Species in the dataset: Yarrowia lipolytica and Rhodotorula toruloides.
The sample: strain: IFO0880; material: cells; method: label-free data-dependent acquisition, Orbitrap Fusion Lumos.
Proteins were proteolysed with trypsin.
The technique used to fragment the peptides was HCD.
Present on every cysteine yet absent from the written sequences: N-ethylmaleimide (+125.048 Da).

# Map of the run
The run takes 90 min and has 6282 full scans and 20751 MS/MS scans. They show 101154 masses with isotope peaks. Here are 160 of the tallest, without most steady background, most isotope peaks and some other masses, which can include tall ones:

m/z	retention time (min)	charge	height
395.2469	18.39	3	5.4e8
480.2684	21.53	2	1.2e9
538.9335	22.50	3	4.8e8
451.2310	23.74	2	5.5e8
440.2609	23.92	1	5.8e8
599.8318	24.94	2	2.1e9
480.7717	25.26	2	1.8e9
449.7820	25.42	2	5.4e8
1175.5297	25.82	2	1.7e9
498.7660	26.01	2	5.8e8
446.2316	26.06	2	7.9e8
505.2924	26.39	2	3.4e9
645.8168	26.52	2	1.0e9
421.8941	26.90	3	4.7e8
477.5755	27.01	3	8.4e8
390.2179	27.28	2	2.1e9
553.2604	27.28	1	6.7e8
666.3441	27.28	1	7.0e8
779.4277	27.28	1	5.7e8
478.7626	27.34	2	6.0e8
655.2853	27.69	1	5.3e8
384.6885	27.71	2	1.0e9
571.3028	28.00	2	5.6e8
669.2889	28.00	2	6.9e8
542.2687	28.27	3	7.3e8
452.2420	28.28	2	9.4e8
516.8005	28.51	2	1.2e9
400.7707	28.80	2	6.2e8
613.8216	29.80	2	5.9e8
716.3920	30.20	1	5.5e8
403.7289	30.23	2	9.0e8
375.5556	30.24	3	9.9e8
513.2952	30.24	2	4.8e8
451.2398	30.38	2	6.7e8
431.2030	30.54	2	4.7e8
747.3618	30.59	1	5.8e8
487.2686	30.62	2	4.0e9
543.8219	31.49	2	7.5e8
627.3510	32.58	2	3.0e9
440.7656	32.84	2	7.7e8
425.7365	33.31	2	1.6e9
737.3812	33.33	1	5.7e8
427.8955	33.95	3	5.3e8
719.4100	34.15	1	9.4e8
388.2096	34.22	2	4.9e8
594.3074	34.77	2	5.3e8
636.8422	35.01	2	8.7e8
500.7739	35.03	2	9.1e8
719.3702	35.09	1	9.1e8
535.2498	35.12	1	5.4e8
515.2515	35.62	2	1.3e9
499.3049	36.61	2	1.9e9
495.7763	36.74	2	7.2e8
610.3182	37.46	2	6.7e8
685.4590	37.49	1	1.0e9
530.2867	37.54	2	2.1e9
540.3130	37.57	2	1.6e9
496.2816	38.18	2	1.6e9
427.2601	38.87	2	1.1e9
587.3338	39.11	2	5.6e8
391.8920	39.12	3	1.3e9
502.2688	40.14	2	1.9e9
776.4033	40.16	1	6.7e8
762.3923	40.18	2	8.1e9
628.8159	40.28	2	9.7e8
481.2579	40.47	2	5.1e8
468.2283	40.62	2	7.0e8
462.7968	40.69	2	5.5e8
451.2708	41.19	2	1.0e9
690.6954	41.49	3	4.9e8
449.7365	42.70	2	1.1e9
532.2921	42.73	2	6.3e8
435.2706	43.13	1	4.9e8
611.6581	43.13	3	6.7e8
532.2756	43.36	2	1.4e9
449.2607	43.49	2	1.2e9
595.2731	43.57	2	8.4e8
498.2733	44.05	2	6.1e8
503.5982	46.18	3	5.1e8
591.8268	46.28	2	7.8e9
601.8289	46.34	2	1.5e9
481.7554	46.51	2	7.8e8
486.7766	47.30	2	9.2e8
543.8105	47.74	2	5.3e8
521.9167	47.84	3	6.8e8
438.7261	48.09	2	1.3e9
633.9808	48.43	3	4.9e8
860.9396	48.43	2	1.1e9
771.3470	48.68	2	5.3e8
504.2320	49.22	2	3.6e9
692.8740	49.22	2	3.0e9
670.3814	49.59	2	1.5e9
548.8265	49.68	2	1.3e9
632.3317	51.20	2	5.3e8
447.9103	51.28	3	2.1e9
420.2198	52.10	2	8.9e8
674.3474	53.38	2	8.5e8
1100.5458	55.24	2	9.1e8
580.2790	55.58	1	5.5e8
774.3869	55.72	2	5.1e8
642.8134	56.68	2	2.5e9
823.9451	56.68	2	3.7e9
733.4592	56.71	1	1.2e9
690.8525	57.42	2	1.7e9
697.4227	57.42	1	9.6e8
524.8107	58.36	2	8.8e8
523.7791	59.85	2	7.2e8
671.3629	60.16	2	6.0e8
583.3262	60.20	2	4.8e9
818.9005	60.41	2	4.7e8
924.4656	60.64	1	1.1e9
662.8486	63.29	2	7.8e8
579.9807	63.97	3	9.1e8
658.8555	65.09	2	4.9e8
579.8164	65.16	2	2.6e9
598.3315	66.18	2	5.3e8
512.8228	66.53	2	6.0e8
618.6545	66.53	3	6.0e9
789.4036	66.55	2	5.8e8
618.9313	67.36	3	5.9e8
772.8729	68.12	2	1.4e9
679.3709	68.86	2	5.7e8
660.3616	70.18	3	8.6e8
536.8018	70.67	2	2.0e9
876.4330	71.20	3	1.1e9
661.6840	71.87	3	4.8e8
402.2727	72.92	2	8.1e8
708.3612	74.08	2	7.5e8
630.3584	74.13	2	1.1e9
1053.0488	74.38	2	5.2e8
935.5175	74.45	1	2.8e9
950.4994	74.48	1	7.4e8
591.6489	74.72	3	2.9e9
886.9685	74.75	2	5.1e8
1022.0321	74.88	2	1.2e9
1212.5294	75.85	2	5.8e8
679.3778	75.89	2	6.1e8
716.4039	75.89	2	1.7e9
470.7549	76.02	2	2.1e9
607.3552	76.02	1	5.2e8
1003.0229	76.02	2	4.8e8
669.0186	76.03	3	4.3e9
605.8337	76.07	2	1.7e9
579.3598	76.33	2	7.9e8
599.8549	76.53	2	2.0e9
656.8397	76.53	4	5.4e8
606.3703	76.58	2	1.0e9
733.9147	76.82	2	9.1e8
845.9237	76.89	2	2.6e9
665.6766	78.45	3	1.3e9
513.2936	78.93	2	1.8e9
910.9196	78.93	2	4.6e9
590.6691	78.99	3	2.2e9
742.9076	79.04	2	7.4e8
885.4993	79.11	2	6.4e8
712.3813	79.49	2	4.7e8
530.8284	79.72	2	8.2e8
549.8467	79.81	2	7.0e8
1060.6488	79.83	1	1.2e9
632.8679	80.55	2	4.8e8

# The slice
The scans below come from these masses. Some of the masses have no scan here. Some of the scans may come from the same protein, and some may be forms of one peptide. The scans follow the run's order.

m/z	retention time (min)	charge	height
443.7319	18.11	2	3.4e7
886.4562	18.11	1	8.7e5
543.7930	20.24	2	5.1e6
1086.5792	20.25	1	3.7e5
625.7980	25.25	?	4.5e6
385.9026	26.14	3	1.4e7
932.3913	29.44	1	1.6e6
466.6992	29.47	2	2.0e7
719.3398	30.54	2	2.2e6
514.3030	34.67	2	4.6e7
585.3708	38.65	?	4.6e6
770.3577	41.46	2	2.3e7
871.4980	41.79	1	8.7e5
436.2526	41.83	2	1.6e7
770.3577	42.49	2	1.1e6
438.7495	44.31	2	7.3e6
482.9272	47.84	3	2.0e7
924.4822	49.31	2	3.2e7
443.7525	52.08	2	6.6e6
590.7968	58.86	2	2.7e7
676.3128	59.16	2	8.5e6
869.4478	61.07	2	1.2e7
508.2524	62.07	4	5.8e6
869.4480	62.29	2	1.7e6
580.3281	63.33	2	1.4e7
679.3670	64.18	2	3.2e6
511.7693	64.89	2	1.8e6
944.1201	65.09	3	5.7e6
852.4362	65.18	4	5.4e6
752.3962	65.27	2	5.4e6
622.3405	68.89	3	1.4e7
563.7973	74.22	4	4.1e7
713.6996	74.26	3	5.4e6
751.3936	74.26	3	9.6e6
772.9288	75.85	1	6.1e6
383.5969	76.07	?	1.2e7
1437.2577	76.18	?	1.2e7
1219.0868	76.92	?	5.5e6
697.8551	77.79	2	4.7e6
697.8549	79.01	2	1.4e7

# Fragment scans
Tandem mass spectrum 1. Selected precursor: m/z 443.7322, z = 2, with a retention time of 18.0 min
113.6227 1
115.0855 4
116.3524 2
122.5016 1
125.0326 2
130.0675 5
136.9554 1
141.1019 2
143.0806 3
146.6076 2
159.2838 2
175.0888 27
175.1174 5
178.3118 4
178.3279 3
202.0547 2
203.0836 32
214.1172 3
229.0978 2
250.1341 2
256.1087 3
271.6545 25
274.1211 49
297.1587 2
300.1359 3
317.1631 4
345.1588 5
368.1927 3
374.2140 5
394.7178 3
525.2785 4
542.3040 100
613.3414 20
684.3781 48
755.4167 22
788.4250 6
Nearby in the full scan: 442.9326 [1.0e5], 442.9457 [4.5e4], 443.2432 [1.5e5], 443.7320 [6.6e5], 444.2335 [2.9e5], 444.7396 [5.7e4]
Top candidate: MAAAPAGAAR - secure
Annotated peaks:
* 542.30 = y6
* 274.12 = b3
* 684.38 = y8
* 203.08 = b2
* 175.09 = a2
* 271.65 = y6^2+
* 755.42 = y9
* 613.34 = y7
* 345.16 = b4
* 175.12 = y1
* 374.21 = y4
* 317.16 = a4
* 525.28 = y6-NH3
* 115.09 = int AA-CO
* 214.12 = int AAA
* 368.19 = int PAGAA
* 256.11 = b3-H2O
* 143.08 = int AA

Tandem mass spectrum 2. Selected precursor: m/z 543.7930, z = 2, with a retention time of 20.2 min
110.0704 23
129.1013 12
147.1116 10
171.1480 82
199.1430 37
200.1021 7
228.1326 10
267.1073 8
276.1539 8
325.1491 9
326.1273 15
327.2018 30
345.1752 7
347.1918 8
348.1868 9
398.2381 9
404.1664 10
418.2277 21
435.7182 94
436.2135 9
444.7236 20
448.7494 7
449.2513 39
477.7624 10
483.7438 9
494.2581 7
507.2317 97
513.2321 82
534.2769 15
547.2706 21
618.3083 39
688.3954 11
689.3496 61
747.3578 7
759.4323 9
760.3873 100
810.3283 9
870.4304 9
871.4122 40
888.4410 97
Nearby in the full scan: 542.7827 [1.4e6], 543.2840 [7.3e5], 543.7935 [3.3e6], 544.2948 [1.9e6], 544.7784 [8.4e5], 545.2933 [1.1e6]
Top candidate: VVQAAAEAAEK - secure
Annotated peaks:
* 760.39 = y8
* 888.44 = y9
* 435.72 = y9-H2O^2+
* 171.15 = a2
* 689.35 = y7
* 871.41 = y9-NH3
* 618.31 = y6
* 199.14 = b2
* 327.20 = b3
* 547.27 = y5
* 418.23 = y4
* 444.72 = y9^2+
* 129.10 = y1-H2O
* 147.11 = y1
* 228.13 = int VQ
* 436.21 = y9-NH3^2+
* 870.43 = y9-H2O
* 398.24 = b4
* 276.15 = y2
* 347.19 = y3
* 345.18 = y7^2+
* 494.26 = y10^2+
* 200.10 = int QA

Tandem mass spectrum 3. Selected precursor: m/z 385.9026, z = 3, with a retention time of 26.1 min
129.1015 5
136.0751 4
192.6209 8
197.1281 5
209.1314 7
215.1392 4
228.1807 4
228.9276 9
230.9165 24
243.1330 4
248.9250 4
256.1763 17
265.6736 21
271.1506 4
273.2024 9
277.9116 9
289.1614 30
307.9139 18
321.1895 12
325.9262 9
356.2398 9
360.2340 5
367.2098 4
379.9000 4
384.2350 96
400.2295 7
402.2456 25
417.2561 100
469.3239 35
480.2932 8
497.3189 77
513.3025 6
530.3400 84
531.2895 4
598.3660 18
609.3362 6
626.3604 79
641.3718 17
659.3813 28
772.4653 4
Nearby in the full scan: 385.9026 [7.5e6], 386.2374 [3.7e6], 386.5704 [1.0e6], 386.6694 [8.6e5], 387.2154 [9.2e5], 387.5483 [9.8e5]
Top candidate: RVQLELGGRK - secure
Annotated peaks:
* 417.26 = y4
* 384.24 = b3
* 530.34 = y5
* 626.36 = b5
* 497.32 = b4
* 469.32 = a4
* 659.38 = y6
* 265.67 = y5^2+
* 598.37 = a5
* 256.18 = b2
* 641.37 = y6-H2O
* 321.19 = y6-H2O^2+
* 356.24 = a3
* 192.62 = b3^2+
* 480.29 = b4-NH3
* 209.13 = y4^2+
* 400.23 = y4-NH3
* 609.34 = b5-NH3
* 360.23 = y3
* 129.10 = y1-H2O
* 772.47 = y7
* 243.13 = int LE
* 379.90 = precursor-H2O^3+
* 228.18 = a2
* 215.14 = int LE-CO
* 367.21 = b3-NH3
* 271.15 = int GGR

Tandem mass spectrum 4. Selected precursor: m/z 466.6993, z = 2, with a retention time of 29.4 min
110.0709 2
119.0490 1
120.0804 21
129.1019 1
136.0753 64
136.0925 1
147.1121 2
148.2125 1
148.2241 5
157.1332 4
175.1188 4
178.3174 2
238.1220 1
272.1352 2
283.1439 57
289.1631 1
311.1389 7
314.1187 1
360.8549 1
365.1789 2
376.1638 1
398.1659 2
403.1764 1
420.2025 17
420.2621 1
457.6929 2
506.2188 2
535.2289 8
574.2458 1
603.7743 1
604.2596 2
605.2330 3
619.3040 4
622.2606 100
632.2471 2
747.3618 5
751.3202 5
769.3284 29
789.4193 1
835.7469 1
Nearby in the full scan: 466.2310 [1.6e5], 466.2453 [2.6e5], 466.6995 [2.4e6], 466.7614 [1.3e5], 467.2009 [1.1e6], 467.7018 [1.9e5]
Top candidate: YFSDMNR - secure
Annotated peaks:
* 622.26 = y5
* 136.08 = imm(Y)
* 283.14 = a2
* 769.33 = y6
* 120.08 = imm(F)
* 420.20 = y3
* 535.23 = y4
* 311.14 = b2
* 751.32 = y6-H2O
* 175.12 = y1
* 605.23 = y5-NH3
* 457.69 = precursor-H2O^2+
* 272.14 = y2-NH3
* 289.16 = y2
* 376.16 = y6-H2O^2+
* 403.18 = y3-NH3

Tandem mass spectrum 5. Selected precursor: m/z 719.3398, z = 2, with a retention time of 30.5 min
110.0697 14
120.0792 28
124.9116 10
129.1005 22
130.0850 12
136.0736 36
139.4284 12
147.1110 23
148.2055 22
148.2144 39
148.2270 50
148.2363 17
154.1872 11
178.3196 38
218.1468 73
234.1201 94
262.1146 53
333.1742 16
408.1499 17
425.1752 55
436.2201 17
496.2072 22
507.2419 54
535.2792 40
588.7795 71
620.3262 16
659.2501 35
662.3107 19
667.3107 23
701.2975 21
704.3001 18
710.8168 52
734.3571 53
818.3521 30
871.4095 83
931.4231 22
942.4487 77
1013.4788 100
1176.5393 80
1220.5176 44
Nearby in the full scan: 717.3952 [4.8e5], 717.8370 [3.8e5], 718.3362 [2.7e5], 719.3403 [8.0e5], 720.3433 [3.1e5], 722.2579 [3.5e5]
Top candidate: NFYAAHNISSDAK - secure
Annotated peaks:
* 1013.48 = y10
* 234.12 = a2
* 871.41 = y8
* 1176.54 = y11
* 942.45 = y9
* 218.15 = y2
* 588.78 = y11^2+
* 425.18 = b3
* 507.24 = y5
* 262.11 = b2
* 734.36 = y7
* 710.82 = precursor-NH3^2+
* 1220.52 = b11
* 136.07 = imm(Y)
* 818.35 = b7
* 120.08 = imm(F)
* 147.11 = y1
* 129.10 = y1-H2O
* 931.42 = b8
* 496.21 = b4
* 662.31 = y12^2+
* 704.30 = b6
* 408.15 = b3-NH3
* 436.22 = y8^2+
* 620.33 = y6
* 333.17 = y3
* 110.07 = imm(H)
* 130.09 = y1-NH3

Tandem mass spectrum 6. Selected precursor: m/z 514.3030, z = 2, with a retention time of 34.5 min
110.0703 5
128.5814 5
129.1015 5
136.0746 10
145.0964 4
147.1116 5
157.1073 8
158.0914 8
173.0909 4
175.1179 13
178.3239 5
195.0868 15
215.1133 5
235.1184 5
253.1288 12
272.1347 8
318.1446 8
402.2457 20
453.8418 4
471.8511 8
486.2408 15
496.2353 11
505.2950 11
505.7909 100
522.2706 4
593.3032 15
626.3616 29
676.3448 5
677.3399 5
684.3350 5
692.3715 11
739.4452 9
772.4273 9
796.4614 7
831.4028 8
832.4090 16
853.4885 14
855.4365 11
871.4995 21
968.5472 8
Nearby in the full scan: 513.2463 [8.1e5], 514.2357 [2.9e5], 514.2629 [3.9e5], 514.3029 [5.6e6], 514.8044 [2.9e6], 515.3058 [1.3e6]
Top candidate: RVQLELGGR - secure
Annotated peaks:
* 505.79 = precursor-NH3^2+
* 626.36 = b5
* 871.50 = y8
* 402.25 = y4
* 853.49 = b8
* 175.12 = y1
* 505.30 = precursor-H2O^2+
* 739.45 = b6
* 772.43 = y7
* 157.11 = y1-H2O
* 272.13 = y3-NH3
* 158.09 = y1-NH3
* 796.46 = b7
* 215.11 = y2-NH3

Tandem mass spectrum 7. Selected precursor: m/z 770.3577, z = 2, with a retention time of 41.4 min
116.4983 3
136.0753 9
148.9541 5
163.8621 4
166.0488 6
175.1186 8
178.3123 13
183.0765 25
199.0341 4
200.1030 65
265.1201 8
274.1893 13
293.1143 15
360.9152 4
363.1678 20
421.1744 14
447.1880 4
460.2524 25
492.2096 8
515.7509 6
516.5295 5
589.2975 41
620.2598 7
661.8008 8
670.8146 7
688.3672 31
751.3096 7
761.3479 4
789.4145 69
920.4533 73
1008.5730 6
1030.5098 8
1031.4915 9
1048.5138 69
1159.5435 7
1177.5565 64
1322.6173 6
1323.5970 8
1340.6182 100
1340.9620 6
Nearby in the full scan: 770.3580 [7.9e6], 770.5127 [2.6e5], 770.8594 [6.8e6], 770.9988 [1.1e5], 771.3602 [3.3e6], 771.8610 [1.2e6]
Top candidate: AQYEQMTVEGEVR - secure
Annotated peaks:
* 1340.62 = y11
* 920.45 = y8
* 789.41 = y7
* 1048.51 = y9
* 200.10 = b2
* 1177.56 = y10
* 589.30 = y5
* 688.37 = y6
* 183.08 = b2-NH3
* 460.25 = y4
* 363.17 = b3
* 293.11 = int YE
* 421.17 = int QYE
* 274.19 = y2
* 1031.49 = y9-NH3
* 136.08 = imm(Y)
* 265.12 = int YE-CO
* 1030.51 = y9-H2O
* 1323.60 = y11-NH3
* 661.80 = y11-H2O^2+
* 492.21 = b4
* 175.12 = y1
* 1159.54 = y10-H2O
* 670.81 = y11^2+
* 751.31 = b6
* 1322.62 = y11-H2O
* 515.75 = y9-H2O^2+
* 761.35 = precursor-H2O^2+

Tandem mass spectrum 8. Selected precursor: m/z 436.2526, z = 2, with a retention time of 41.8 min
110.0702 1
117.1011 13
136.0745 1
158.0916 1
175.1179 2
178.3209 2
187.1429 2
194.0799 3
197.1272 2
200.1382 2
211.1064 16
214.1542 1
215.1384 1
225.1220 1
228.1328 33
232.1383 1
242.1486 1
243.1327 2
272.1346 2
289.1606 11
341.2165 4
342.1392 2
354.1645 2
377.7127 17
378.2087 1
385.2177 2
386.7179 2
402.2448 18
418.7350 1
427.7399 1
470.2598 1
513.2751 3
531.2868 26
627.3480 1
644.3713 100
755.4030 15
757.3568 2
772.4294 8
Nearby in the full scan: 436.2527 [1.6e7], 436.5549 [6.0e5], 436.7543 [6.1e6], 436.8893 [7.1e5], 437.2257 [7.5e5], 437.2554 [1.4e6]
Compared with scan 6, the neutral mass is about 156.10 Da lighter. Recurring here: scan 6's y1, y4 and y7. Shifted by that mass: scan 6's b5 to 470.26 (b4 here).
Top candidate: VQLELGGR - secure
Annotated peaks:
* 644.37 = y6
* 228.13 = b2
* 531.29 = y5
* 402.24 = y4
* 377.71 = y7-H2O^2+
* 211.11 = b2-NH3
* 755.40 = y7-NH3
* 289.16 = y3
* 772.43 = y7
* 341.22 = b3
* 513.28 = y5-H2O
* 243.13 = int LE
* 200.14 = a2
* 385.22 = y4-NH3
* 386.72 = y7^2+
* 175.12 = y1
* 272.13 = y3-NH3
* 225.12 = int LE-H2O
* 215.14 = int LE-CO
* 214.15 = int QL-CO
* 427.74 = precursor-NH3^2+
* 158.09 = y1-NH3
* 378.21 = y7-NH3^2+
* 627.35 = y6-NH3
* 470.26 = b4
* 232.14 = y2
* 242.15 = int QL

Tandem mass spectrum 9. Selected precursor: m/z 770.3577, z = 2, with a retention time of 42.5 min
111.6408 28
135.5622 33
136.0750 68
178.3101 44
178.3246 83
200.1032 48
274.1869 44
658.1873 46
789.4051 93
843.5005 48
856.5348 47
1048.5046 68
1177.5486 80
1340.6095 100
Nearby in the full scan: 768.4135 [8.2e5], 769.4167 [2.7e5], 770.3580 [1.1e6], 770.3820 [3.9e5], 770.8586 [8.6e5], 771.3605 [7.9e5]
The same precursor as scan 7. Shared peaks include that scan's b2, y2, y7, y9, y10 and y11.
Top candidate: AQYEQMTVEGEVR - probable
Annotated peaks:
* 1340.61 = y11
* 789.41 = y7
* 1177.55 = y10
* 136.08 = imm(Y)
* 1048.50 = y9
* 200.10 = b2
* 274.19 = y2

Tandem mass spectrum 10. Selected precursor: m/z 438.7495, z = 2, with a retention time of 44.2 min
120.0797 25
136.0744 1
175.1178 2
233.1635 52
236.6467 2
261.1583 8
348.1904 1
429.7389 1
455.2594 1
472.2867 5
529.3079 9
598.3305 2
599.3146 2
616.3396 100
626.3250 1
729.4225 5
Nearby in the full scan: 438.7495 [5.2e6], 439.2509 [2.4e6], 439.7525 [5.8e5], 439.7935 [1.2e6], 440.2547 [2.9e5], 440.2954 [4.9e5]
Top candidate: FISGPSLR - probable
Annotated peaks:
* 616.34 = y6
* 233.16 = a2
* 120.08 = imm(F)
* 529.31 = y5
* 261.16 = b2
* 729.42 = y7
* 472.29 = y4
* 175.12 = y1
* 236.65 = y4^2+
* 599.31 = y6-NH3
* 598.33 = y6-H2O
* 429.74 = precursor-H2O^2+
* 455.26 = y4-NH3
* 348.19 = b3

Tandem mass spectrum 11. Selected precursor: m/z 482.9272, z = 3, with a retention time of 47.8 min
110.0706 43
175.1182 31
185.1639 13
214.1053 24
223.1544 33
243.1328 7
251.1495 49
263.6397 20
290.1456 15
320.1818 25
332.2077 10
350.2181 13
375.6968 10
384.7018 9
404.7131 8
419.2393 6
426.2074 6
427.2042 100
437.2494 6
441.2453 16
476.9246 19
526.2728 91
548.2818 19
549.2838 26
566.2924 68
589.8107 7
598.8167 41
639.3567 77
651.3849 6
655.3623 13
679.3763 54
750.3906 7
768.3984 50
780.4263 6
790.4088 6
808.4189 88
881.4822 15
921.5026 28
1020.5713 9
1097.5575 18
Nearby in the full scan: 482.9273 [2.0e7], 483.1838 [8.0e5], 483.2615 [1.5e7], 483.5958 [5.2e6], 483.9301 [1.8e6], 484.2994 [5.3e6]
Top candidate: HLVSELELVHDR - secure
Annotated peaks:
* 427.20 = y3
* 526.27 = y4
* 808.42 = b7
* 639.36 = y5
* 566.29 = b5
* 679.38 = b6
* 768.40 = y6
* 251.15 = b2
* 110.07 = imm(H)
* 598.82 = y10^2+
* 223.15 = a2
* 175.12 = y1
* 921.50 = b8
* 549.28 = y9^2+
* 320.18 = y5^2+
* 214.11 = y3^2+
* 263.64 = y4^2+
* 476.92 = precursor-H2O^3+
* 548.28 = b5-H2O
* 1097.56 = y9
* 441.25 = y7^2+
* 290.15 = y2
* 881.48 = y7
* 350.22 = b3
* 655.36 = y11^2+
* 375.70 = y6-H2O^2+
* 332.21 = b3-H2O
* 1020.57 = b9
* 384.70 = y6^2+
* 404.71 = b7^2+
* 750.39 = y6-H2O
* 243.13 = int EL
* 589.81 = y10-H2O^2+
* 790.41 = b7-H2O
* 780.43 = a7
* 651.38 = a6
* 437.25 = b4
* 419.24 = b4-H2O

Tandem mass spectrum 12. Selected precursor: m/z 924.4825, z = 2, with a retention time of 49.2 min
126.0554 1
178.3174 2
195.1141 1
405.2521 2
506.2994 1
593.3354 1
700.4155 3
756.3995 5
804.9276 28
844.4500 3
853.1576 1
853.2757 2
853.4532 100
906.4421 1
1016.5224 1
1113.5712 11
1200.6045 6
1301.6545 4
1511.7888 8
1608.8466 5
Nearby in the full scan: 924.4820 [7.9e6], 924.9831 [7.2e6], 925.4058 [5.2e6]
Top candidate: AAPPPLTSPGGSDIAVNQR - probable
Annotated peaks:
* 853.45 = y17^2+
* 804.93 = y16^2+
* 1113.57 = y11
* 1511.79 = y15
* 1200.60 = y12
* 756.40 = y15^2+
* 1608.85 = y16
* 1301.65 = y13
* 844.45 = y17-H2O^2+
* 700.42 = y6
* 405.25 = int PPPL
* 593.34 = int PPPLTS
* 195.11 = int PP
* 1016.52 = y10
* 506.30 = int PPPLT

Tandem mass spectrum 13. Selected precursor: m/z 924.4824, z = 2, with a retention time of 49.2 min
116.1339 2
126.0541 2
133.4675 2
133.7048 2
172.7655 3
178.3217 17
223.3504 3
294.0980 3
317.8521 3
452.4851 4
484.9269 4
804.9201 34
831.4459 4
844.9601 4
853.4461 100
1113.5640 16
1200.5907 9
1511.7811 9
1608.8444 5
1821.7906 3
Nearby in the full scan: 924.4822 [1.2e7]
Same precursor as scan 12 and at about the same time. Recurring here: that scan's y11, y12, y15, y16, y16^2+ and y17^2+.
Top candidate: AAPPPLTSPGGSDIAVNQR - probable
Annotated peaks:
* 853.45 = y17^2+
* 804.92 = y16^2+
* 1113.56 = y11
* 1200.59 = y12
* 1511.78 = y15
* 1608.84 = y16

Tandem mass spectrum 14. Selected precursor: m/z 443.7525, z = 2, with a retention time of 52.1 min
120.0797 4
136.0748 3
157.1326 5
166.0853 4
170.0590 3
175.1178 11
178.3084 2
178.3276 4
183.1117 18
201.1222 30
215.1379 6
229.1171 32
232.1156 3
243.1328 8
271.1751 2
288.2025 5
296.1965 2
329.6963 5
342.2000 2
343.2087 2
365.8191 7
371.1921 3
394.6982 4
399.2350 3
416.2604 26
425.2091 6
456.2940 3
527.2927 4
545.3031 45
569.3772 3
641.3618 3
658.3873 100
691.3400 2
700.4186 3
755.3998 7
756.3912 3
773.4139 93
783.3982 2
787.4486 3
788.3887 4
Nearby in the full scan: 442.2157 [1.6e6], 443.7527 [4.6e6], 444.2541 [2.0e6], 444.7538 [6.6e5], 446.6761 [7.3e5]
Top candidate: LDLEQLR - secure
Annotated peaks:
* 658.39 = y5
* 773.41 = y6
* 545.30 = y4
* 229.12 = b2
* 201.12 = a2
* 416.26 = y3
* 175.12 = y1
* 243.13 = int LE
* 755.40 = y6-H2O
* 215.14 = int LE-CO
* 329.70 = y5^2+
* 288.20 = y2
* 527.29 = y4-H2O
* 756.39 = y6-NH3
* 641.36 = y5-NH3
* 399.24 = y3-NH3
* 371.19 = int LEQ
* 342.20 = b3
* 271.18 = y2-NH3

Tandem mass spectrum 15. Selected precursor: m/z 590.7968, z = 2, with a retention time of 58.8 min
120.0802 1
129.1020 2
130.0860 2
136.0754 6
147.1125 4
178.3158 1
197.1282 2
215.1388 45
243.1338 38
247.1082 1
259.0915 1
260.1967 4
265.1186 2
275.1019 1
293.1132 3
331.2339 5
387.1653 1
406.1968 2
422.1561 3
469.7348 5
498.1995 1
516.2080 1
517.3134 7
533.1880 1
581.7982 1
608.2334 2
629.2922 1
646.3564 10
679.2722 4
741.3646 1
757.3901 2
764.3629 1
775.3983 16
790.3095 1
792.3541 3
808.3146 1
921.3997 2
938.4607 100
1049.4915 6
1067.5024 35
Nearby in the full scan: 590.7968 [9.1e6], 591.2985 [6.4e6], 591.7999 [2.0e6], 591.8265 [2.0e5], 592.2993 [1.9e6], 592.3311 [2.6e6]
Top candidate: IEYEEWALK - secure
Annotated peaks:
* 938.46 = y7
* 215.14 = a2
* 243.13 = b2
* 1067.50 = y8
* 775.40 = y6
* 646.36 = y5
* 517.31 = y4
* 1049.49 = y8-H2O
* 136.08 = imm(Y)
* 469.73 = y7^2+
* 331.23 = y3
* 147.11 = y1
* 260.20 = y2
* 293.11 = int EY
* 422.16 = int EYE
* 265.12 = int EY-CO
* 921.40 = b7
* 757.39 = y6-H2O
* 608.23 = int YEEW
* 406.20 = b3
* 130.09 = y1-NH3
* 129.10 = y1-H2O
* 516.21 = int EEWA
* 387.17 = int EWA
* 581.80 = precursor-H2O^2+
* 259.09 = int EE
* 275.10 = int EY-H2O

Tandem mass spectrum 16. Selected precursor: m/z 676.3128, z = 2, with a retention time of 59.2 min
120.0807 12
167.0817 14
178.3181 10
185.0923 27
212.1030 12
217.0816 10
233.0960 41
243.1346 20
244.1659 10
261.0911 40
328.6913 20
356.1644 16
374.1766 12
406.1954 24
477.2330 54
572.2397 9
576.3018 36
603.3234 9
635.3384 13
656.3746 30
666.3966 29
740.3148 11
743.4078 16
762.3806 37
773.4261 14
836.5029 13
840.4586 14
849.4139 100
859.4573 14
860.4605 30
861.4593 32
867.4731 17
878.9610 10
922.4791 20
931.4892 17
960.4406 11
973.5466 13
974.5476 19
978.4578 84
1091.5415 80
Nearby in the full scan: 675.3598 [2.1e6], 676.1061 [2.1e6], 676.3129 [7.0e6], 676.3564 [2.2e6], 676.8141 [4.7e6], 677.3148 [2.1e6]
Top candidate: EMLESWVAGSDK - secure
Annotated peaks:
* 849.41 = y8
* 978.46 = y9
* 1091.54 = y10
* 477.23 = y5
* 233.10 = a2
* 261.09 = b2
* 762.38 = y7
* 576.30 = y6
* 406.20 = y4
* 243.13 = int LE
* 356.16 = b3-H2O
* 374.18 = b3
* 960.44 = y9-H2O
* 217.08 = int ES
* 572.24 = b5-H2O

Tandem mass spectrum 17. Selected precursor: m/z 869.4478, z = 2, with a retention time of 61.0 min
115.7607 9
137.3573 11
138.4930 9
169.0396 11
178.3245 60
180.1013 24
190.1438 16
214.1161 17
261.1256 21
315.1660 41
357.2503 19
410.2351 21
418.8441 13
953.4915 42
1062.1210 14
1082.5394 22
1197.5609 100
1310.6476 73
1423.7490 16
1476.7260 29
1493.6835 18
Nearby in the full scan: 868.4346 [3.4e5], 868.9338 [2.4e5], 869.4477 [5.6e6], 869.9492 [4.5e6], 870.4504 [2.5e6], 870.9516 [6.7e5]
Top candidate: VNTLIDEGTYADVTVK - probable
Annotated peaks:
* 1197.56 = y11
* 1310.65 = y12
* 953.49 = y9
* 315.17 = b3
* 1082.54 = y10
* 410.24 = b4-H2O
* 214.12 = b2

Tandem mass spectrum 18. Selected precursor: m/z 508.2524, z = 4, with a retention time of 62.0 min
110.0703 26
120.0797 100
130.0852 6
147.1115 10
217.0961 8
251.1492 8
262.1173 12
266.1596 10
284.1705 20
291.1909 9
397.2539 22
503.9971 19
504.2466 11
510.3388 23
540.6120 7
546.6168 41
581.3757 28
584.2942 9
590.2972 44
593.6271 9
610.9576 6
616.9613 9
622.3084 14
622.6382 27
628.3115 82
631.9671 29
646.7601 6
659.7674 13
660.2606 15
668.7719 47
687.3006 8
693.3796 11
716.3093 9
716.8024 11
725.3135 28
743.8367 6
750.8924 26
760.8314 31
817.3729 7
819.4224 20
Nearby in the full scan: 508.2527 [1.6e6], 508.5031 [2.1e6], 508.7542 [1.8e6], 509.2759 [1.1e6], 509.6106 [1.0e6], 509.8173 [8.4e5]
Top candidate: FNMHDGFDRDTLALLHK - secure
Annotated peaks:
* 120.08 = imm(F)
* 628.31 = y16^3+
* 668.77 = b11^2+
* 590.30 = y15^3+
* 546.62 = y14^3+
* 760.83 = b13^2+
* 581.38 = y5
* 725.31 = b12^2+
* 110.07 = imm(H)
* 750.89 = y13^2+
* 510.34 = y4
* 397.25 = y3
* 819.42 = y14^2+
* 284.17 = y2
* 504.00 = precursor-NH3^4+
* 660.26 = b11-NH3^2+
* 659.77 = b11-H2O^2+
* 262.12 = b2
* 504.25 = precursor-NH3^4+ M+1
* 693.38 = y12^2+
* 716.80 = b12-NH3^2+
* 147.11 = y1
* 266.16 = y2-H2O
* 291.19 = y5^2+
* 716.31 = b12-H2O^2+
* 251.15 = int LH
* 817.37 = b14^2+
* 130.09 = y1-NH3

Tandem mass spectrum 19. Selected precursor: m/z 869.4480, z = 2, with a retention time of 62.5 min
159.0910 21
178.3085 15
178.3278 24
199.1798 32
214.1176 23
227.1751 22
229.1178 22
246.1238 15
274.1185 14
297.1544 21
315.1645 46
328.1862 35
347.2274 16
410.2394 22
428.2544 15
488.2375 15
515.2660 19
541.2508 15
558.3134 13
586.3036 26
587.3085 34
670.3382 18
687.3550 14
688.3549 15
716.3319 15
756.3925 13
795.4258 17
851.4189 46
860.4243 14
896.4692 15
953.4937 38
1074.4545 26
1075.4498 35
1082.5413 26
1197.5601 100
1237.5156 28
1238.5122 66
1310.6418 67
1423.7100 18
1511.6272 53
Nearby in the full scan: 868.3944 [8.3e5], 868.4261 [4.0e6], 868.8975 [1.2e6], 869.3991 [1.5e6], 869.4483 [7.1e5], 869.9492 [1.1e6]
Same precursor as scan 17. The peaks in common include that scan's b2, b3, y9, y10, y11 and y12.
Top candidate: VNTLIDEGTYADVTVK - secure
Annotated peaks:
* 1197.56 = y11
* 1310.64 = y12
* 315.16 = b3
* 953.49 = y9
* 1082.54 = y10
* 214.12 = b2
* 410.24 = b4-H2O
* 297.15 = b3-H2O
* 1423.71 = y13
* 795.43 = y7
* 347.23 = y3
* 428.25 = b4
* 896.47 = y8

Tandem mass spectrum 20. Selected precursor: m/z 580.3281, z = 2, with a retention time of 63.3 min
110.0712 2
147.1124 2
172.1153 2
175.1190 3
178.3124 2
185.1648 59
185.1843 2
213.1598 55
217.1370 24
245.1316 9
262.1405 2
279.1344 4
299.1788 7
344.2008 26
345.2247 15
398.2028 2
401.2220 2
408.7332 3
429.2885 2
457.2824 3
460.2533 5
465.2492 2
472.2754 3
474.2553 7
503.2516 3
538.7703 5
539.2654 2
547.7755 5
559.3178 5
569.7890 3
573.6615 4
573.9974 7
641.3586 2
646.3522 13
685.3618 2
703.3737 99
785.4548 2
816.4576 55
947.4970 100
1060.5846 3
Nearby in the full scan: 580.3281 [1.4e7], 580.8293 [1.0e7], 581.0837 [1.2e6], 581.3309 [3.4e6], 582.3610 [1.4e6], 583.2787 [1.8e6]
Top candidate: VIMIGSVDGIR - secure
Annotated peaks:
* 947.50 = y9
* 703.37 = y7
* 185.16 = a2
* 816.46 = y8
* 213.16 = b2
* 344.20 = b3
* 217.14 = int IM-CO
* 345.22 = y3
* 646.35 = y6
* 245.13 = int IM
* 474.26 = y9^2+
* 460.25 = y4
* 559.32 = y5
* 175.12 = y1
* 1060.58 = y10
* 457.28 = b4
* 408.73 = y8^2+
* 465.25 = y9-H2O^2+
* 429.29 = a4
* 685.36 = y7-H2O

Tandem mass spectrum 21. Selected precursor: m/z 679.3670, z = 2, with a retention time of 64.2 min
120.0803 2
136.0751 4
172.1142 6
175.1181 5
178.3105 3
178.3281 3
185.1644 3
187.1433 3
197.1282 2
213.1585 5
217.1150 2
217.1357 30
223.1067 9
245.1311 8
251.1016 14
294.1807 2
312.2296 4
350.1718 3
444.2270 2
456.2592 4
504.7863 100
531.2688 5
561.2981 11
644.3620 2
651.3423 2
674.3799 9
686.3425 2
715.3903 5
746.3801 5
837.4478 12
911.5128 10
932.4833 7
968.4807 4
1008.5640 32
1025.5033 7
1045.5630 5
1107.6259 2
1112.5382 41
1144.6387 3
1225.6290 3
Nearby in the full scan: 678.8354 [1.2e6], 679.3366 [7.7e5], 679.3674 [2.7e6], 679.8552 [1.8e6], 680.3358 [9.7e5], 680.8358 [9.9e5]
Top candidate: SYVPPVAIGAPMR - secure
Annotated peaks:
* 504.79 = y10^2+
* 1008.56 = y10
* 251.10 = b2
* 911.51 = y9
* 223.11 = a2
* 531.27 = y5
* 715.39 = y7
* 175.12 = y1
* 456.26 = y9^2+
* 136.08 = imm(Y)
* 350.17 = b3
* 197.13 = int VP
* 1107.63 = y11
* 294.18 = int VPP

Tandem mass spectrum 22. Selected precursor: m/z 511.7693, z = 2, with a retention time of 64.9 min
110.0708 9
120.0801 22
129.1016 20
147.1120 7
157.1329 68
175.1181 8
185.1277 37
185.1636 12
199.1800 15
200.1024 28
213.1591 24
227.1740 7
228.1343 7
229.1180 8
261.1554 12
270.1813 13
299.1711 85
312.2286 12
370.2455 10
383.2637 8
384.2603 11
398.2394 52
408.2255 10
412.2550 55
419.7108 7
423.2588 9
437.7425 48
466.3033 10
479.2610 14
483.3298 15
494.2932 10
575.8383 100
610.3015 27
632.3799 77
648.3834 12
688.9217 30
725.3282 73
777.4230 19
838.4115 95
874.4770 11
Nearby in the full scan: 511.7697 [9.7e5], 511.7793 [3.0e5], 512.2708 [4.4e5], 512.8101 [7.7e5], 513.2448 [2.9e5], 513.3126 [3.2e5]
Top candidate: ALIDMAFNK - secure
Annotated peaks:
* 838.41 = y7
* 725.33 = y6
* 157.13 = a2
* 185.13 = b2
* 610.30 = y5
* 120.08 = imm(F)
* 129.10 = y1-H2O
* 479.26 = y4
* 261.16 = y2
* 408.23 = y3
* 419.71 = y7^2+
* 147.11 = y1

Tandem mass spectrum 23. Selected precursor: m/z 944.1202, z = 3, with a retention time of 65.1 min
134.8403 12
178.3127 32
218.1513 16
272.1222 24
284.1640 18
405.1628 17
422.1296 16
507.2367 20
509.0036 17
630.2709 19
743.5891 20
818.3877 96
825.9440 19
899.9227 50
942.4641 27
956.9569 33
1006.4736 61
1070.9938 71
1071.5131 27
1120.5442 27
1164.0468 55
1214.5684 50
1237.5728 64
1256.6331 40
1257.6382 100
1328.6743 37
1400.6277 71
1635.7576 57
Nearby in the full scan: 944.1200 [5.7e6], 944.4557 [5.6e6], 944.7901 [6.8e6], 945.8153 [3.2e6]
Compared with scan 5, this peptide measures about 1392.67 Da heavier. Shared peaks include that scan's y2, y5 and y9.
Top candidate: TTSLTSVEVNYPTNFYAAHNISSDAK - probable
Annotated peaks:
* 818.39 = y15^2+
* 1070.99 = y19^2+
* 1006.47 = y18^2+
* 1635.76 = y15
* 1164.05 = y21^2+
* 899.92 = y16^2+
* 1214.57 = y22^2+
* 956.96 = y17^2+
* 1120.54 = y20^2+
* 942.46 = y9
* 272.12 = b3-H2O
* 507.24 = y5
* 218.15 = y2

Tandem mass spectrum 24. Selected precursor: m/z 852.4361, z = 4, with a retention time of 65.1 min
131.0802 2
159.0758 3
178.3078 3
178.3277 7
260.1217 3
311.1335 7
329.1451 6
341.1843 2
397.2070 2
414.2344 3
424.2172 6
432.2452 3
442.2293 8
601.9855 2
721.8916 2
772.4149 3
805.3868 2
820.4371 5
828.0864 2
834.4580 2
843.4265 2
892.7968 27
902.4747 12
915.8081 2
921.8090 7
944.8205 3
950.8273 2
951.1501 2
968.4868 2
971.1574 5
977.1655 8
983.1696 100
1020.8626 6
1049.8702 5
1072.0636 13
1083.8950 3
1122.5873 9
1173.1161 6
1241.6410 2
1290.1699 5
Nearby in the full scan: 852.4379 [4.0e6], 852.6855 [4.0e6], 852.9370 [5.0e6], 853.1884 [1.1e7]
Top candidate: SATSLPSSPPHTTPELPYTSTPSSRPFLPTPR - secure
Annotated peaks:
* 983.17 = y27^3+
* 892.80 = y24^3+
* 1072.06 = y19^2+
* 902.47 = y16^2+
* 1122.59 = y20^2+
* 442.23 = b5-H2O
* 921.81 = y25^3+
* 329.15 = b4-H2O
* 1020.86 = y28^3+
* 1173.12 = y21^2+
* 1290.17 = y23^2+
* 1049.87 = y29^3+
* 159.08 = b2
* 260.12 = b3
* 772.41 = y14^2+
* 131.08 = a2
* 601.99 = y16^3+
* 950.83 = y26^3+
* 1241.64 = y22^2+
* 721.89 = y13^2+

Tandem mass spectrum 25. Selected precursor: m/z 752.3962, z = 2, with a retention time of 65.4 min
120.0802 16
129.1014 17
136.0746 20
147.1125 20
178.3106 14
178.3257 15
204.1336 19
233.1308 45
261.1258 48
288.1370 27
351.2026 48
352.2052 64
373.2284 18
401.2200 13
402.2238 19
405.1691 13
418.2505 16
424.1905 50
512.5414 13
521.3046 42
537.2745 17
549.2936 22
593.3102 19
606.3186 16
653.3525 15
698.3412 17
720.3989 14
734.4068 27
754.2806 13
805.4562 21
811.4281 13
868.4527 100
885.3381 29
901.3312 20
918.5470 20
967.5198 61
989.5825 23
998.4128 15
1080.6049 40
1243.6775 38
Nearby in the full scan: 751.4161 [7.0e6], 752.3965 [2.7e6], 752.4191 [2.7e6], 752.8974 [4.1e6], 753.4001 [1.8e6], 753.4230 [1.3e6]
Top candidate: M[+15.9949]LYLVGLGLHDEK - secure
Annotated peaks:
* 868.45 = y8
* 967.52 = y9
* 424.19 = b3
* 261.13 = b2
* 233.13 = a2
* 1080.60 = y10
* 1243.68 = y11
* 136.07 = imm(Y)
* 147.11 = y1
* 698.34 = y6
* 537.27 = b4
* 129.10 = y1-H2O
* 720.40 = precursor-CH4SO^2+
* 811.43 = y7

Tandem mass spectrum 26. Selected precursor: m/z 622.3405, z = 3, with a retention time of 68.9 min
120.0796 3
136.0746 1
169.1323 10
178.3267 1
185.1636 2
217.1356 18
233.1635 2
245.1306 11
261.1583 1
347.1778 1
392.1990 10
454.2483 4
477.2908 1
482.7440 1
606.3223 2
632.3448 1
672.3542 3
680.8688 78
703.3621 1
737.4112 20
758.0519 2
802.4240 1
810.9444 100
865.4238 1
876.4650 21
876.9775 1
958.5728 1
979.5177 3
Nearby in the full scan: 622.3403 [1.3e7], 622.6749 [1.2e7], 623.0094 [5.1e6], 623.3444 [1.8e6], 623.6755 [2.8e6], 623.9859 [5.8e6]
Top candidate: IMFLPQRPYLSSGSLR - probable
Annotated peaks:
* 810.94 = y14^2+
* 680.87 = y12^2+
* 876.47 = y15^2+
* 737.41 = y13^2+
* 217.14 = a2
* 245.13 = b2
* 392.20 = b3
* 120.08 = imm(F)
* 979.52 = y9
* 672.35 = y12-NH3^2+
* 233.16 = int FL-CO
* 606.32 = y6
* 136.07 = imm(Y)
* 632.34 = y11^2+
* 261.16 = int FL
* 802.42 = y14-NH3^2+

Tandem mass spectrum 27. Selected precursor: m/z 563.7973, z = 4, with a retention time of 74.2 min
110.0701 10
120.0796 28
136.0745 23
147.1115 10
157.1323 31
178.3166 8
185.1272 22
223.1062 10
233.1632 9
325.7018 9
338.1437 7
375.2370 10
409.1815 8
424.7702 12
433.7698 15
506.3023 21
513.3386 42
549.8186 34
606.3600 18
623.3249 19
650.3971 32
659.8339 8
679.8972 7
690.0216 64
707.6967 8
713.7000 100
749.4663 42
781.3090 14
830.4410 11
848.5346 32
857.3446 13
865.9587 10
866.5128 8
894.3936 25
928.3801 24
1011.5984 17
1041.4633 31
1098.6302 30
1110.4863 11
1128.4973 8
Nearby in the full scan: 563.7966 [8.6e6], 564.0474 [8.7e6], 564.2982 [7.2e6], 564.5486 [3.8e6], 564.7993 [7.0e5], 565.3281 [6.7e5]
Top candidate: IAAEHAGDEFLSYVVHPGLVK - secure
Annotated peaks:
* 713.70 = y20^3+
* 690.02 = y19^3+
* 513.34 = y5
* 749.47 = y7
* 549.82 = y10^2+
* 650.40 = y6
* 848.53 = y8
* 157.13 = a2
* 1041.46 = b10
* 1098.63 = y10
* 120.08 = imm(F)
* 894.39 = b9
* 136.07 = imm(Y)
* 185.13 = b2
* 506.30 = y9^2+
* 623.32 = y17^3+
* 606.36 = y11^2+
* 1011.60 = y9
* 424.77 = y8^2+
* 830.44 = y15^2+
* 865.96 = y16^2+
* 110.07 = imm(H)
* 375.24 = y7^2+
* 147.11 = y1
* 325.70 = y6^2+
* 409.18 = int AAEH
* 338.14 = int AEH
* 679.90 = y12^2+

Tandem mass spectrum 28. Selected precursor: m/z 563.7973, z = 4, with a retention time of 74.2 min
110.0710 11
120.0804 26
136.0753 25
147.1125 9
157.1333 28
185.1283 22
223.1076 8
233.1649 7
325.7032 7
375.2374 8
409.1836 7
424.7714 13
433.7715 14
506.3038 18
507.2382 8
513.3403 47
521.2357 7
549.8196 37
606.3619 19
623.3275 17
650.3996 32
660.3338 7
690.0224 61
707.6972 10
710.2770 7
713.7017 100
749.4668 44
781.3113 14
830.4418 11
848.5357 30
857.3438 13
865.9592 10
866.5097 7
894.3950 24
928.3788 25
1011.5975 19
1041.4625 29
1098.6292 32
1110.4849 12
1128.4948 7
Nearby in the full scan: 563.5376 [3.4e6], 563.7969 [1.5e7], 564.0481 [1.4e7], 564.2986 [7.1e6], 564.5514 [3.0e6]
The same precursor as scan 27 and at about the same time. Shared peaks include that scan's y10, y10^2+, y11^2+, y15^2+, y16^2+, y17^3+, y19^3+ and y20^3+.
Top candidate: IAAEHAGDEFLSYVVHPGLVK - secure
Annotated peaks:
* 713.70 = y20^3+
* 690.02 = y19^3+
* 513.34 = y5
* 749.47 = y7
* 549.82 = y10^2+
* 650.40 = y6
* 1098.63 = y10
* 848.54 = y8
* 1041.46 = b10
* 157.13 = a2
* 120.08 = imm(F)
* 136.08 = imm(Y)
* 894.40 = b9
* 185.13 = b2
* 606.36 = y11^2+
* 1011.60 = y9
* 506.30 = y9^2+
* 623.33 = y17^3+
* 424.77 = y8^2+
* 830.44 = y15^2+
* 110.07 = imm(H)
* 865.96 = y16^2+
* 147.11 = y1
* 375.24 = y7^2+
* 325.70 = y6^2+
* 409.18 = int AAEH
* 521.24 = b10^2+

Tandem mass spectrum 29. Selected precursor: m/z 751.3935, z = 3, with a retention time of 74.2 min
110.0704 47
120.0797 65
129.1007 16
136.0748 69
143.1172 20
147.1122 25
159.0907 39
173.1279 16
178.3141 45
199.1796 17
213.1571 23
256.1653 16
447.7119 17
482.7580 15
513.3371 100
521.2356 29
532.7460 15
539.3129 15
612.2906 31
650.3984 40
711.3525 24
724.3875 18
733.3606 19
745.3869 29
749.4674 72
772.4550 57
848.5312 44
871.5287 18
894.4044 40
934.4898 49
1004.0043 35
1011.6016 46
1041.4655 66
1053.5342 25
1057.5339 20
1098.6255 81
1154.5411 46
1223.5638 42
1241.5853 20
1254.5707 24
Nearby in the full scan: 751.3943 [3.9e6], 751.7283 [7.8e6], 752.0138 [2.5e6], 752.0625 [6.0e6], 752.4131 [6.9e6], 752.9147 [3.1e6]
The same neutral mass as scan 27, in a different charge state and at about the same time. Shared peaks include scan 27's b10, y1, y5, y6, y7, y8, y9 and y10.
Top candidate: IAAEHAGDEFLSYVVHPGLVK - secure
Annotated peaks:
* 513.34 = y5
* 1098.63 = y10
* 749.47 = y7
* 136.07 = imm(Y)
* 1041.47 = b10
* 120.08 = imm(F)
* 934.49 = y17^2+
* 110.07 = imm(H)
* 1154.54 = b11
* 1011.60 = y9
* 848.53 = y8
* 1223.56 = b12-H2O
* 650.40 = y6
* 894.40 = b9
* 1004.00 = b19^2+
* 612.29 = b12-H2O^2+
* 745.39 = precursor-H2O^3+
* 521.24 = b10^2+
* 1053.53 = b20^2+
* 147.11 = y1
* 1241.59 = b12
* 256.17 = b3
* 129.10 = y1-H2O

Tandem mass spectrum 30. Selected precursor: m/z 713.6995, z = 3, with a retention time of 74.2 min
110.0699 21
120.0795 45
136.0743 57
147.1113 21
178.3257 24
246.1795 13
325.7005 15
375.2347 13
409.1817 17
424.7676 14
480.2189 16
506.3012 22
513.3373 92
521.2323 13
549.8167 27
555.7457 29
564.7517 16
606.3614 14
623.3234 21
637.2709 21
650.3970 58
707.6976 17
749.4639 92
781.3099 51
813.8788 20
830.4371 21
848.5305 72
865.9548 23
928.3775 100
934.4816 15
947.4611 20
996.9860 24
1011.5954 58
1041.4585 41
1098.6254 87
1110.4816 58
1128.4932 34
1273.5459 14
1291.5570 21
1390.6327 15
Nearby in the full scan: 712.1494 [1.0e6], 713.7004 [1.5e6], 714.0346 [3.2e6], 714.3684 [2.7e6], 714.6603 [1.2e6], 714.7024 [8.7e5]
Compared with scan 29, the neutral mass is about 113.08 Da lighter. The two peak together, so the shorter may have broken off the longer in the ion source. Recurring here: that scan's y1, y5, y6, y7, y8, y9, y10 and y17^2+. Shifted by that mass, divided by the ion's charge: scan 29's b9 to 781.31 (b8 here), b10 to 928.38 (b9 here), b11 to 1041.46 (b10 here), b12 to 1128.49 (b11 here), b19^2+ to 947.46 (b18^2+ here).
Top candidate: AAEHAGDEFLSYVVHPGLVK - secure
Annotated peaks:
* 928.38 = b9
* 513.34 = y5
* 749.46 = y7
* 1098.63 = y10
* 848.53 = y8
* 1110.48 = b11-H2O
* 650.40 = y6
* 1011.60 = y9
* 136.07 = imm(Y)
* 781.31 = b8
* 120.08 = imm(F)
* 1041.46 = b10
* 1128.49 = b11
* 555.75 = b11-H2O^2+
* 549.82 = y10^2+
* 996.99 = b19^2+
* 865.95 = y16^2+
* 506.30 = y9^2+
* 110.07 = imm(H)
* 637.27 = b12-H2O^2+
* 623.32 = y17^3+
* 1291.56 = b12
* 147.11 = y1
* 830.44 = y15^2+
* 813.88 = b15^2+
* 947.46 = b18^2+
* 707.70 = precursor-H2O^3+
* 409.18 = b4
* 480.22 = b5
* 564.75 = b11^2+
* 1390.63 = b13
* 325.70 = y6^2+
* 934.48 = y17^2+
* 606.36 = y11^2+
* 424.77 = y8^2+
* 1273.55 = b12-H2O
* 246.18 = y2
* 375.23 = y7^2+
* 521.23 = b10^2+

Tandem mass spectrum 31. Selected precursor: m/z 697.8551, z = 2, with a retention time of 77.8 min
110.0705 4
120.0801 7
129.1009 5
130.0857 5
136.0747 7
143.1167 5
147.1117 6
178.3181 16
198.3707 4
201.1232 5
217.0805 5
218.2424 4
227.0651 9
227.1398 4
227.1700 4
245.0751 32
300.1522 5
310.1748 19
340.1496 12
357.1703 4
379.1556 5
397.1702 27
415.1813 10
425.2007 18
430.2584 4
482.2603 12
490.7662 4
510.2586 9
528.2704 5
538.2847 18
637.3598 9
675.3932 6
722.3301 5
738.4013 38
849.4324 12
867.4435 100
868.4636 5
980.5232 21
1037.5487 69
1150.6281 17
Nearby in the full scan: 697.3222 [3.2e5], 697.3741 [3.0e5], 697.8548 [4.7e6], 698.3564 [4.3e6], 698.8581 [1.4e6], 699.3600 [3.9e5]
Top candidate: EDLGIETVLDYK - secure
Annotated peaks:
* 867.44 = y7
* 1037.55 = y9
* 738.40 = y6
* 245.08 = b2
* 397.17 = b4-H2O
* 980.52 = y8
* 310.17 = y2
* 538.28 = y4
* 425.20 = y3
* 1150.63 = y10
* 340.15 = b3-H2O
* 849.43 = y7-H2O
* 415.18 = b4
* 510.26 = b5-H2O
* 227.07 = b2-H2O
* 637.36 = y5
* 136.07 = imm(Y)
* 147.11 = y1
* 130.09 = y1-NH3
* 217.08 = a2
* 129.10 = y1-H2O
* 300.15 = int GIE
* 201.12 = int TV
* 528.27 = b5
* 490.77 = y8^2+

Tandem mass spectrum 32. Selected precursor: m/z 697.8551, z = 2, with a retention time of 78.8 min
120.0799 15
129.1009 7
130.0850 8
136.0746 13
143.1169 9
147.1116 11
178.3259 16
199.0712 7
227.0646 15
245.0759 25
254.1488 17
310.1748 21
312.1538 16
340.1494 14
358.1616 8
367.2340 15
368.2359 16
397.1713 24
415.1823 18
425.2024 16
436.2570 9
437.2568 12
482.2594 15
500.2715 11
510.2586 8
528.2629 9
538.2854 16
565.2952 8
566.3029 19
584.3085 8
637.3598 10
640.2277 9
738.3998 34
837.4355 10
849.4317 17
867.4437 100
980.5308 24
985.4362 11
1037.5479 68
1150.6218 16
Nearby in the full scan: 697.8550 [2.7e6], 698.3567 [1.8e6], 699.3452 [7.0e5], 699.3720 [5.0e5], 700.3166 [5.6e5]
Same precursor as scan 31. The peaks in common include scan 31's y3, y4, y5, y6, y7, y8, y9 and y10.
Top candidate: EDLGIETVLDYK - secure
Annotated peaks:
* 867.44 = y7
* 1037.55 = y9
* 738.40 = y6
* 245.08 = b2
* 397.17 = b4-H2O
* 980.53 = y8
* 310.17 = y2
* 415.18 = b4
* 849.43 = y7-H2O
* 425.20 = y3
* 1150.62 = y10
* 538.29 = y4
* 482.26 = y8-NH3^2+
* 227.06 = b2-H2O
* 340.15 = b3-H2O
* 136.07 = imm(Y)
* 147.11 = y1
* 500.27 = a5
* 637.36 = y5
* 528.26 = b5
* 130.09 = y1-NH3
* 510.26 = b5-H2O
* 358.16 = b3
* 129.10 = y1-H2O

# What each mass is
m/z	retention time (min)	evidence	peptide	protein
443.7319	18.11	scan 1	MAAAPAGAAR	FGENESH: predicted gene_1.535 protein (A0A0K3C4U7)
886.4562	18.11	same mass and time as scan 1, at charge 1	MAAAPAGAAR	FGENESH: predicted gene_1.535 protein (A0A0K3C4U7)
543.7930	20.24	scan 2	VVQAAAEAAEK	ABC transporter transmembrane region 2-domain containing protein (A0A0K3CLL2)
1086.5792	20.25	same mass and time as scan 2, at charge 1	VVQAAAEAAEK	ABC transporter transmembrane region 2-domain containing protein (A0A0K3CLL2)
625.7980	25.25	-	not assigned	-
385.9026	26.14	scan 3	RVQLELGGRK	FGENESH: predicted gene_1.535 protein (A0A0K3C4U7)
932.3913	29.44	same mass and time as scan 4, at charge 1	YFSDMNR	DNA topoisomerase 2 (A0A0K3CE66)
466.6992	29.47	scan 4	YFSDMNR	DNA topoisomerase 2 (A0A0K3CE66)
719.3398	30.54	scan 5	NFYAAHNISSDAK	FGENESH: predicted gene_1.535 protein (A0A0K3C4U7)
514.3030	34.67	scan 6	RVQLELGGR	FGENESH: predicted gene_1.535 protein (A0A0K3C4U7)
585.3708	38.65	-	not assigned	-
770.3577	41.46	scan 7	AQYEQMTVEGEVR	BY PROTMAP: gi|472587392|gb|EMS24891.1| DNA topoisomerase 2-associated protein PAT1 [Rhodosporidium toruloides NP11] gi|647401322|emb|CDR47487.1| RHTO0S14e04192g1_1 [Rhodosporidium toruloides] (A0A0K3C7F9)
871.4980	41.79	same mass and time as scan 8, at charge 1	VQLELGGR	FGENESH: predicted gene_1.535 protein (A0A0K3C4U7)
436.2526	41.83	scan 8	VQLELGGR	FGENESH: predicted gene_1.535 protein (A0A0K3C4U7)
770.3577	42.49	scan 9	AQYEQMTVEGEVR	BY PROTMAP: gi|472587392|gb|EMS24891.1| DNA topoisomerase 2-associated protein PAT1 [Rhodosporidium toruloides NP11] gi|647401322|emb|CDR47487.1| RHTO0S14e04192g1_1 [Rhodosporidium toruloides] (A0A0K3C7F9)
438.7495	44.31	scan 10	FISGPSLR	Microtubule associated protein (A0A2T0A7T6)
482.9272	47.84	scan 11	HLVSELELVHDR	DNA topoisomerase 2 (A0A0K3CE66)
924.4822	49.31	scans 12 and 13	AAPPPLTSPGGSDIAVNQR	Microtubule associated protein (A0A2T0A7T6)
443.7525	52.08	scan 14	LDLEQLR	BY PROTMAP: gi|472587392|gb|EMS24891.1| DNA topoisomerase 2-associated protein PAT1 [Rhodosporidium toruloides NP11] gi|647401322|emb|CDR47487.1| RHTO0S14e04192g1_1 [Rhodosporidium toruloides] (A0A0K3C7F9)
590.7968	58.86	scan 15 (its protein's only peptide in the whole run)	IEYEEWALK	Mitochondrial K+-H+ exchange-related-domain containing protein (A0A0K3CUL2) (rests on one peptide)
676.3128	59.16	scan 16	EMLESWVAGSDK	DNA topoisomerase 2 (A0A0K3CE66)
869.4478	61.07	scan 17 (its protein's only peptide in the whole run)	VNTLIDEGTYADVTVK	Phosphatidylglycerol/phosphatidylinositol transfer protein (A0A061AYN5) (rests on one peptide)
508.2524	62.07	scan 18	FNMHDGFDRDTLALLHK	DNA topoisomerase 2 (A0A0K3CE66)
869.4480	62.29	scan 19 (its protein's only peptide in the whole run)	VNTLIDEGTYADVTVK	Phosphatidylglycerol/phosphatidylinositol transfer protein (A0A061AYN5) (rests on one peptide)
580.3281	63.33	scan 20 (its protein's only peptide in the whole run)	VIMIGSVDGIR	RHTO0S12e02982g1_1 (A0A061BH55) (rests on one peptide)
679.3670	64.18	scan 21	SYVPPVAIGAPMR	Enoyl reductase (ER) domain-containing protein (A0A2T0AD63)
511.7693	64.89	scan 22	ALIDMAFNK	DNA topoisomerase 2 (A0A0K3CE66)
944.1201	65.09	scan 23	TTSLTSVEVNYPTNFYAAHNISSDAK	FGENESH: predicted gene_1.535 protein (A0A0K3C4U7)
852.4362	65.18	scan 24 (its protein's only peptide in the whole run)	SATSLPSSPPHTTPELPYTSTPSSRPFLPTPR	ABC transporter (A0A0K3CKX5) (rests on one peptide)
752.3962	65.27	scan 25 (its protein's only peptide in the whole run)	M[+15.9949]LYLVGLGLHDEK	diphthine methyl ester synthase (A0A2T0A3K4) (rests on one peptide)
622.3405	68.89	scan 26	IMFLPQRPYLSSGSLR	ABC transporter transmembrane region 2-domain containing protein (A0A0K3CLL2)
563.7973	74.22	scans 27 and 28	IAAEHAGDEFLSYVVHPGLVK	Aflatoxin biosynthesis ketoreductase nor-1 (A0A0K3CAK8)
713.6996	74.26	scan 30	AAEHAGDEFLSYVVHPGLVK	Aflatoxin biosynthesis ketoreductase nor-1 (A0A0K3CAK8)
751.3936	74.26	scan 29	IAAEHAGDEFLSYVVHPGLVK	Aflatoxin biosynthesis ketoreductase nor-1 (A0A0K3CAK8)
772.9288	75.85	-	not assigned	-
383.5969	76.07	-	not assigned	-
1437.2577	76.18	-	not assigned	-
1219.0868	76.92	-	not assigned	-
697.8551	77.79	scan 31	EDLGIETVLDYK	Enoyl reductase (ER) domain-containing protein (A0A2T0AD63)
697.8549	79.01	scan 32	EDLGIETVLDYK	Enoyl reductase (ER) domain-containing protein (A0A2T0AD63)

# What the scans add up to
- Scans 1, 3, 5, 6, 8 and 23: 6 peptides of FGENESH: predicted gene_1.535 protein (FGENESH: predicted gene_1.535, A0A0K3C4U7). These scans cover residues 11-20 and 98-133 of its 261 residues.
- Scans 2 and 26: 2 peptides of ABC transporter transmembrane region 2-domain containing protein (FGENESH: predicted gene_10.295, A0A0K3CLL2). These scans cover residues 39-49 and 609-624 of its 797 residues.
- Scans 4, 11, 16, 18 and 22: 5 peptides of DNA topoisomerase 2 (FGENESH: predicted gene_6.11, A0A0K3CE66). These scans cover residues 334-350, 771-777, 791-799, 1069-1080 and 1167-1178 of its 1591 residues.
- Scans 7, 9 and 14: 2 peptides of BY PROTMAP: gi|472587392|gb|EMS24891.1| DNA topoisomerase 2-associated protein PAT1 [Rhodosporidium toruloides NP11] gi|647401322|emb|CDR47487.1| RHTO0S14e04192g1_1 [Rhodosporidium toruloides] (FGENESH: predicted gene_2.669, A0A0K3C7F9). These scans cover residues 669-675 and 690-702 of its 1023 residues.
- Scans 10, 12 and 13: 2 peptides of Microtubule associated protein (AAT19DRAFT_15659, A0A2T0A7T6). These scans cover residues 436-443 and 2375-2393 of its 2527 residues.
- Scans 21, 31 and 32: 2 peptides of Enoyl reductase (ER) domain-containing protein (AAT19DRAFT_12971, A0A2T0AD63). These scans cover residues 148-160 and 294-305 of its 442 residues.
- Scans 27, 28, 29 and 30: 2 peptides of Aflatoxin biosynthesis ketoreductase nor-1 (FGENESH: predicted gene_1.47, A0A0K3CAK8). These scans cover residues 174-194 of its 248 residues.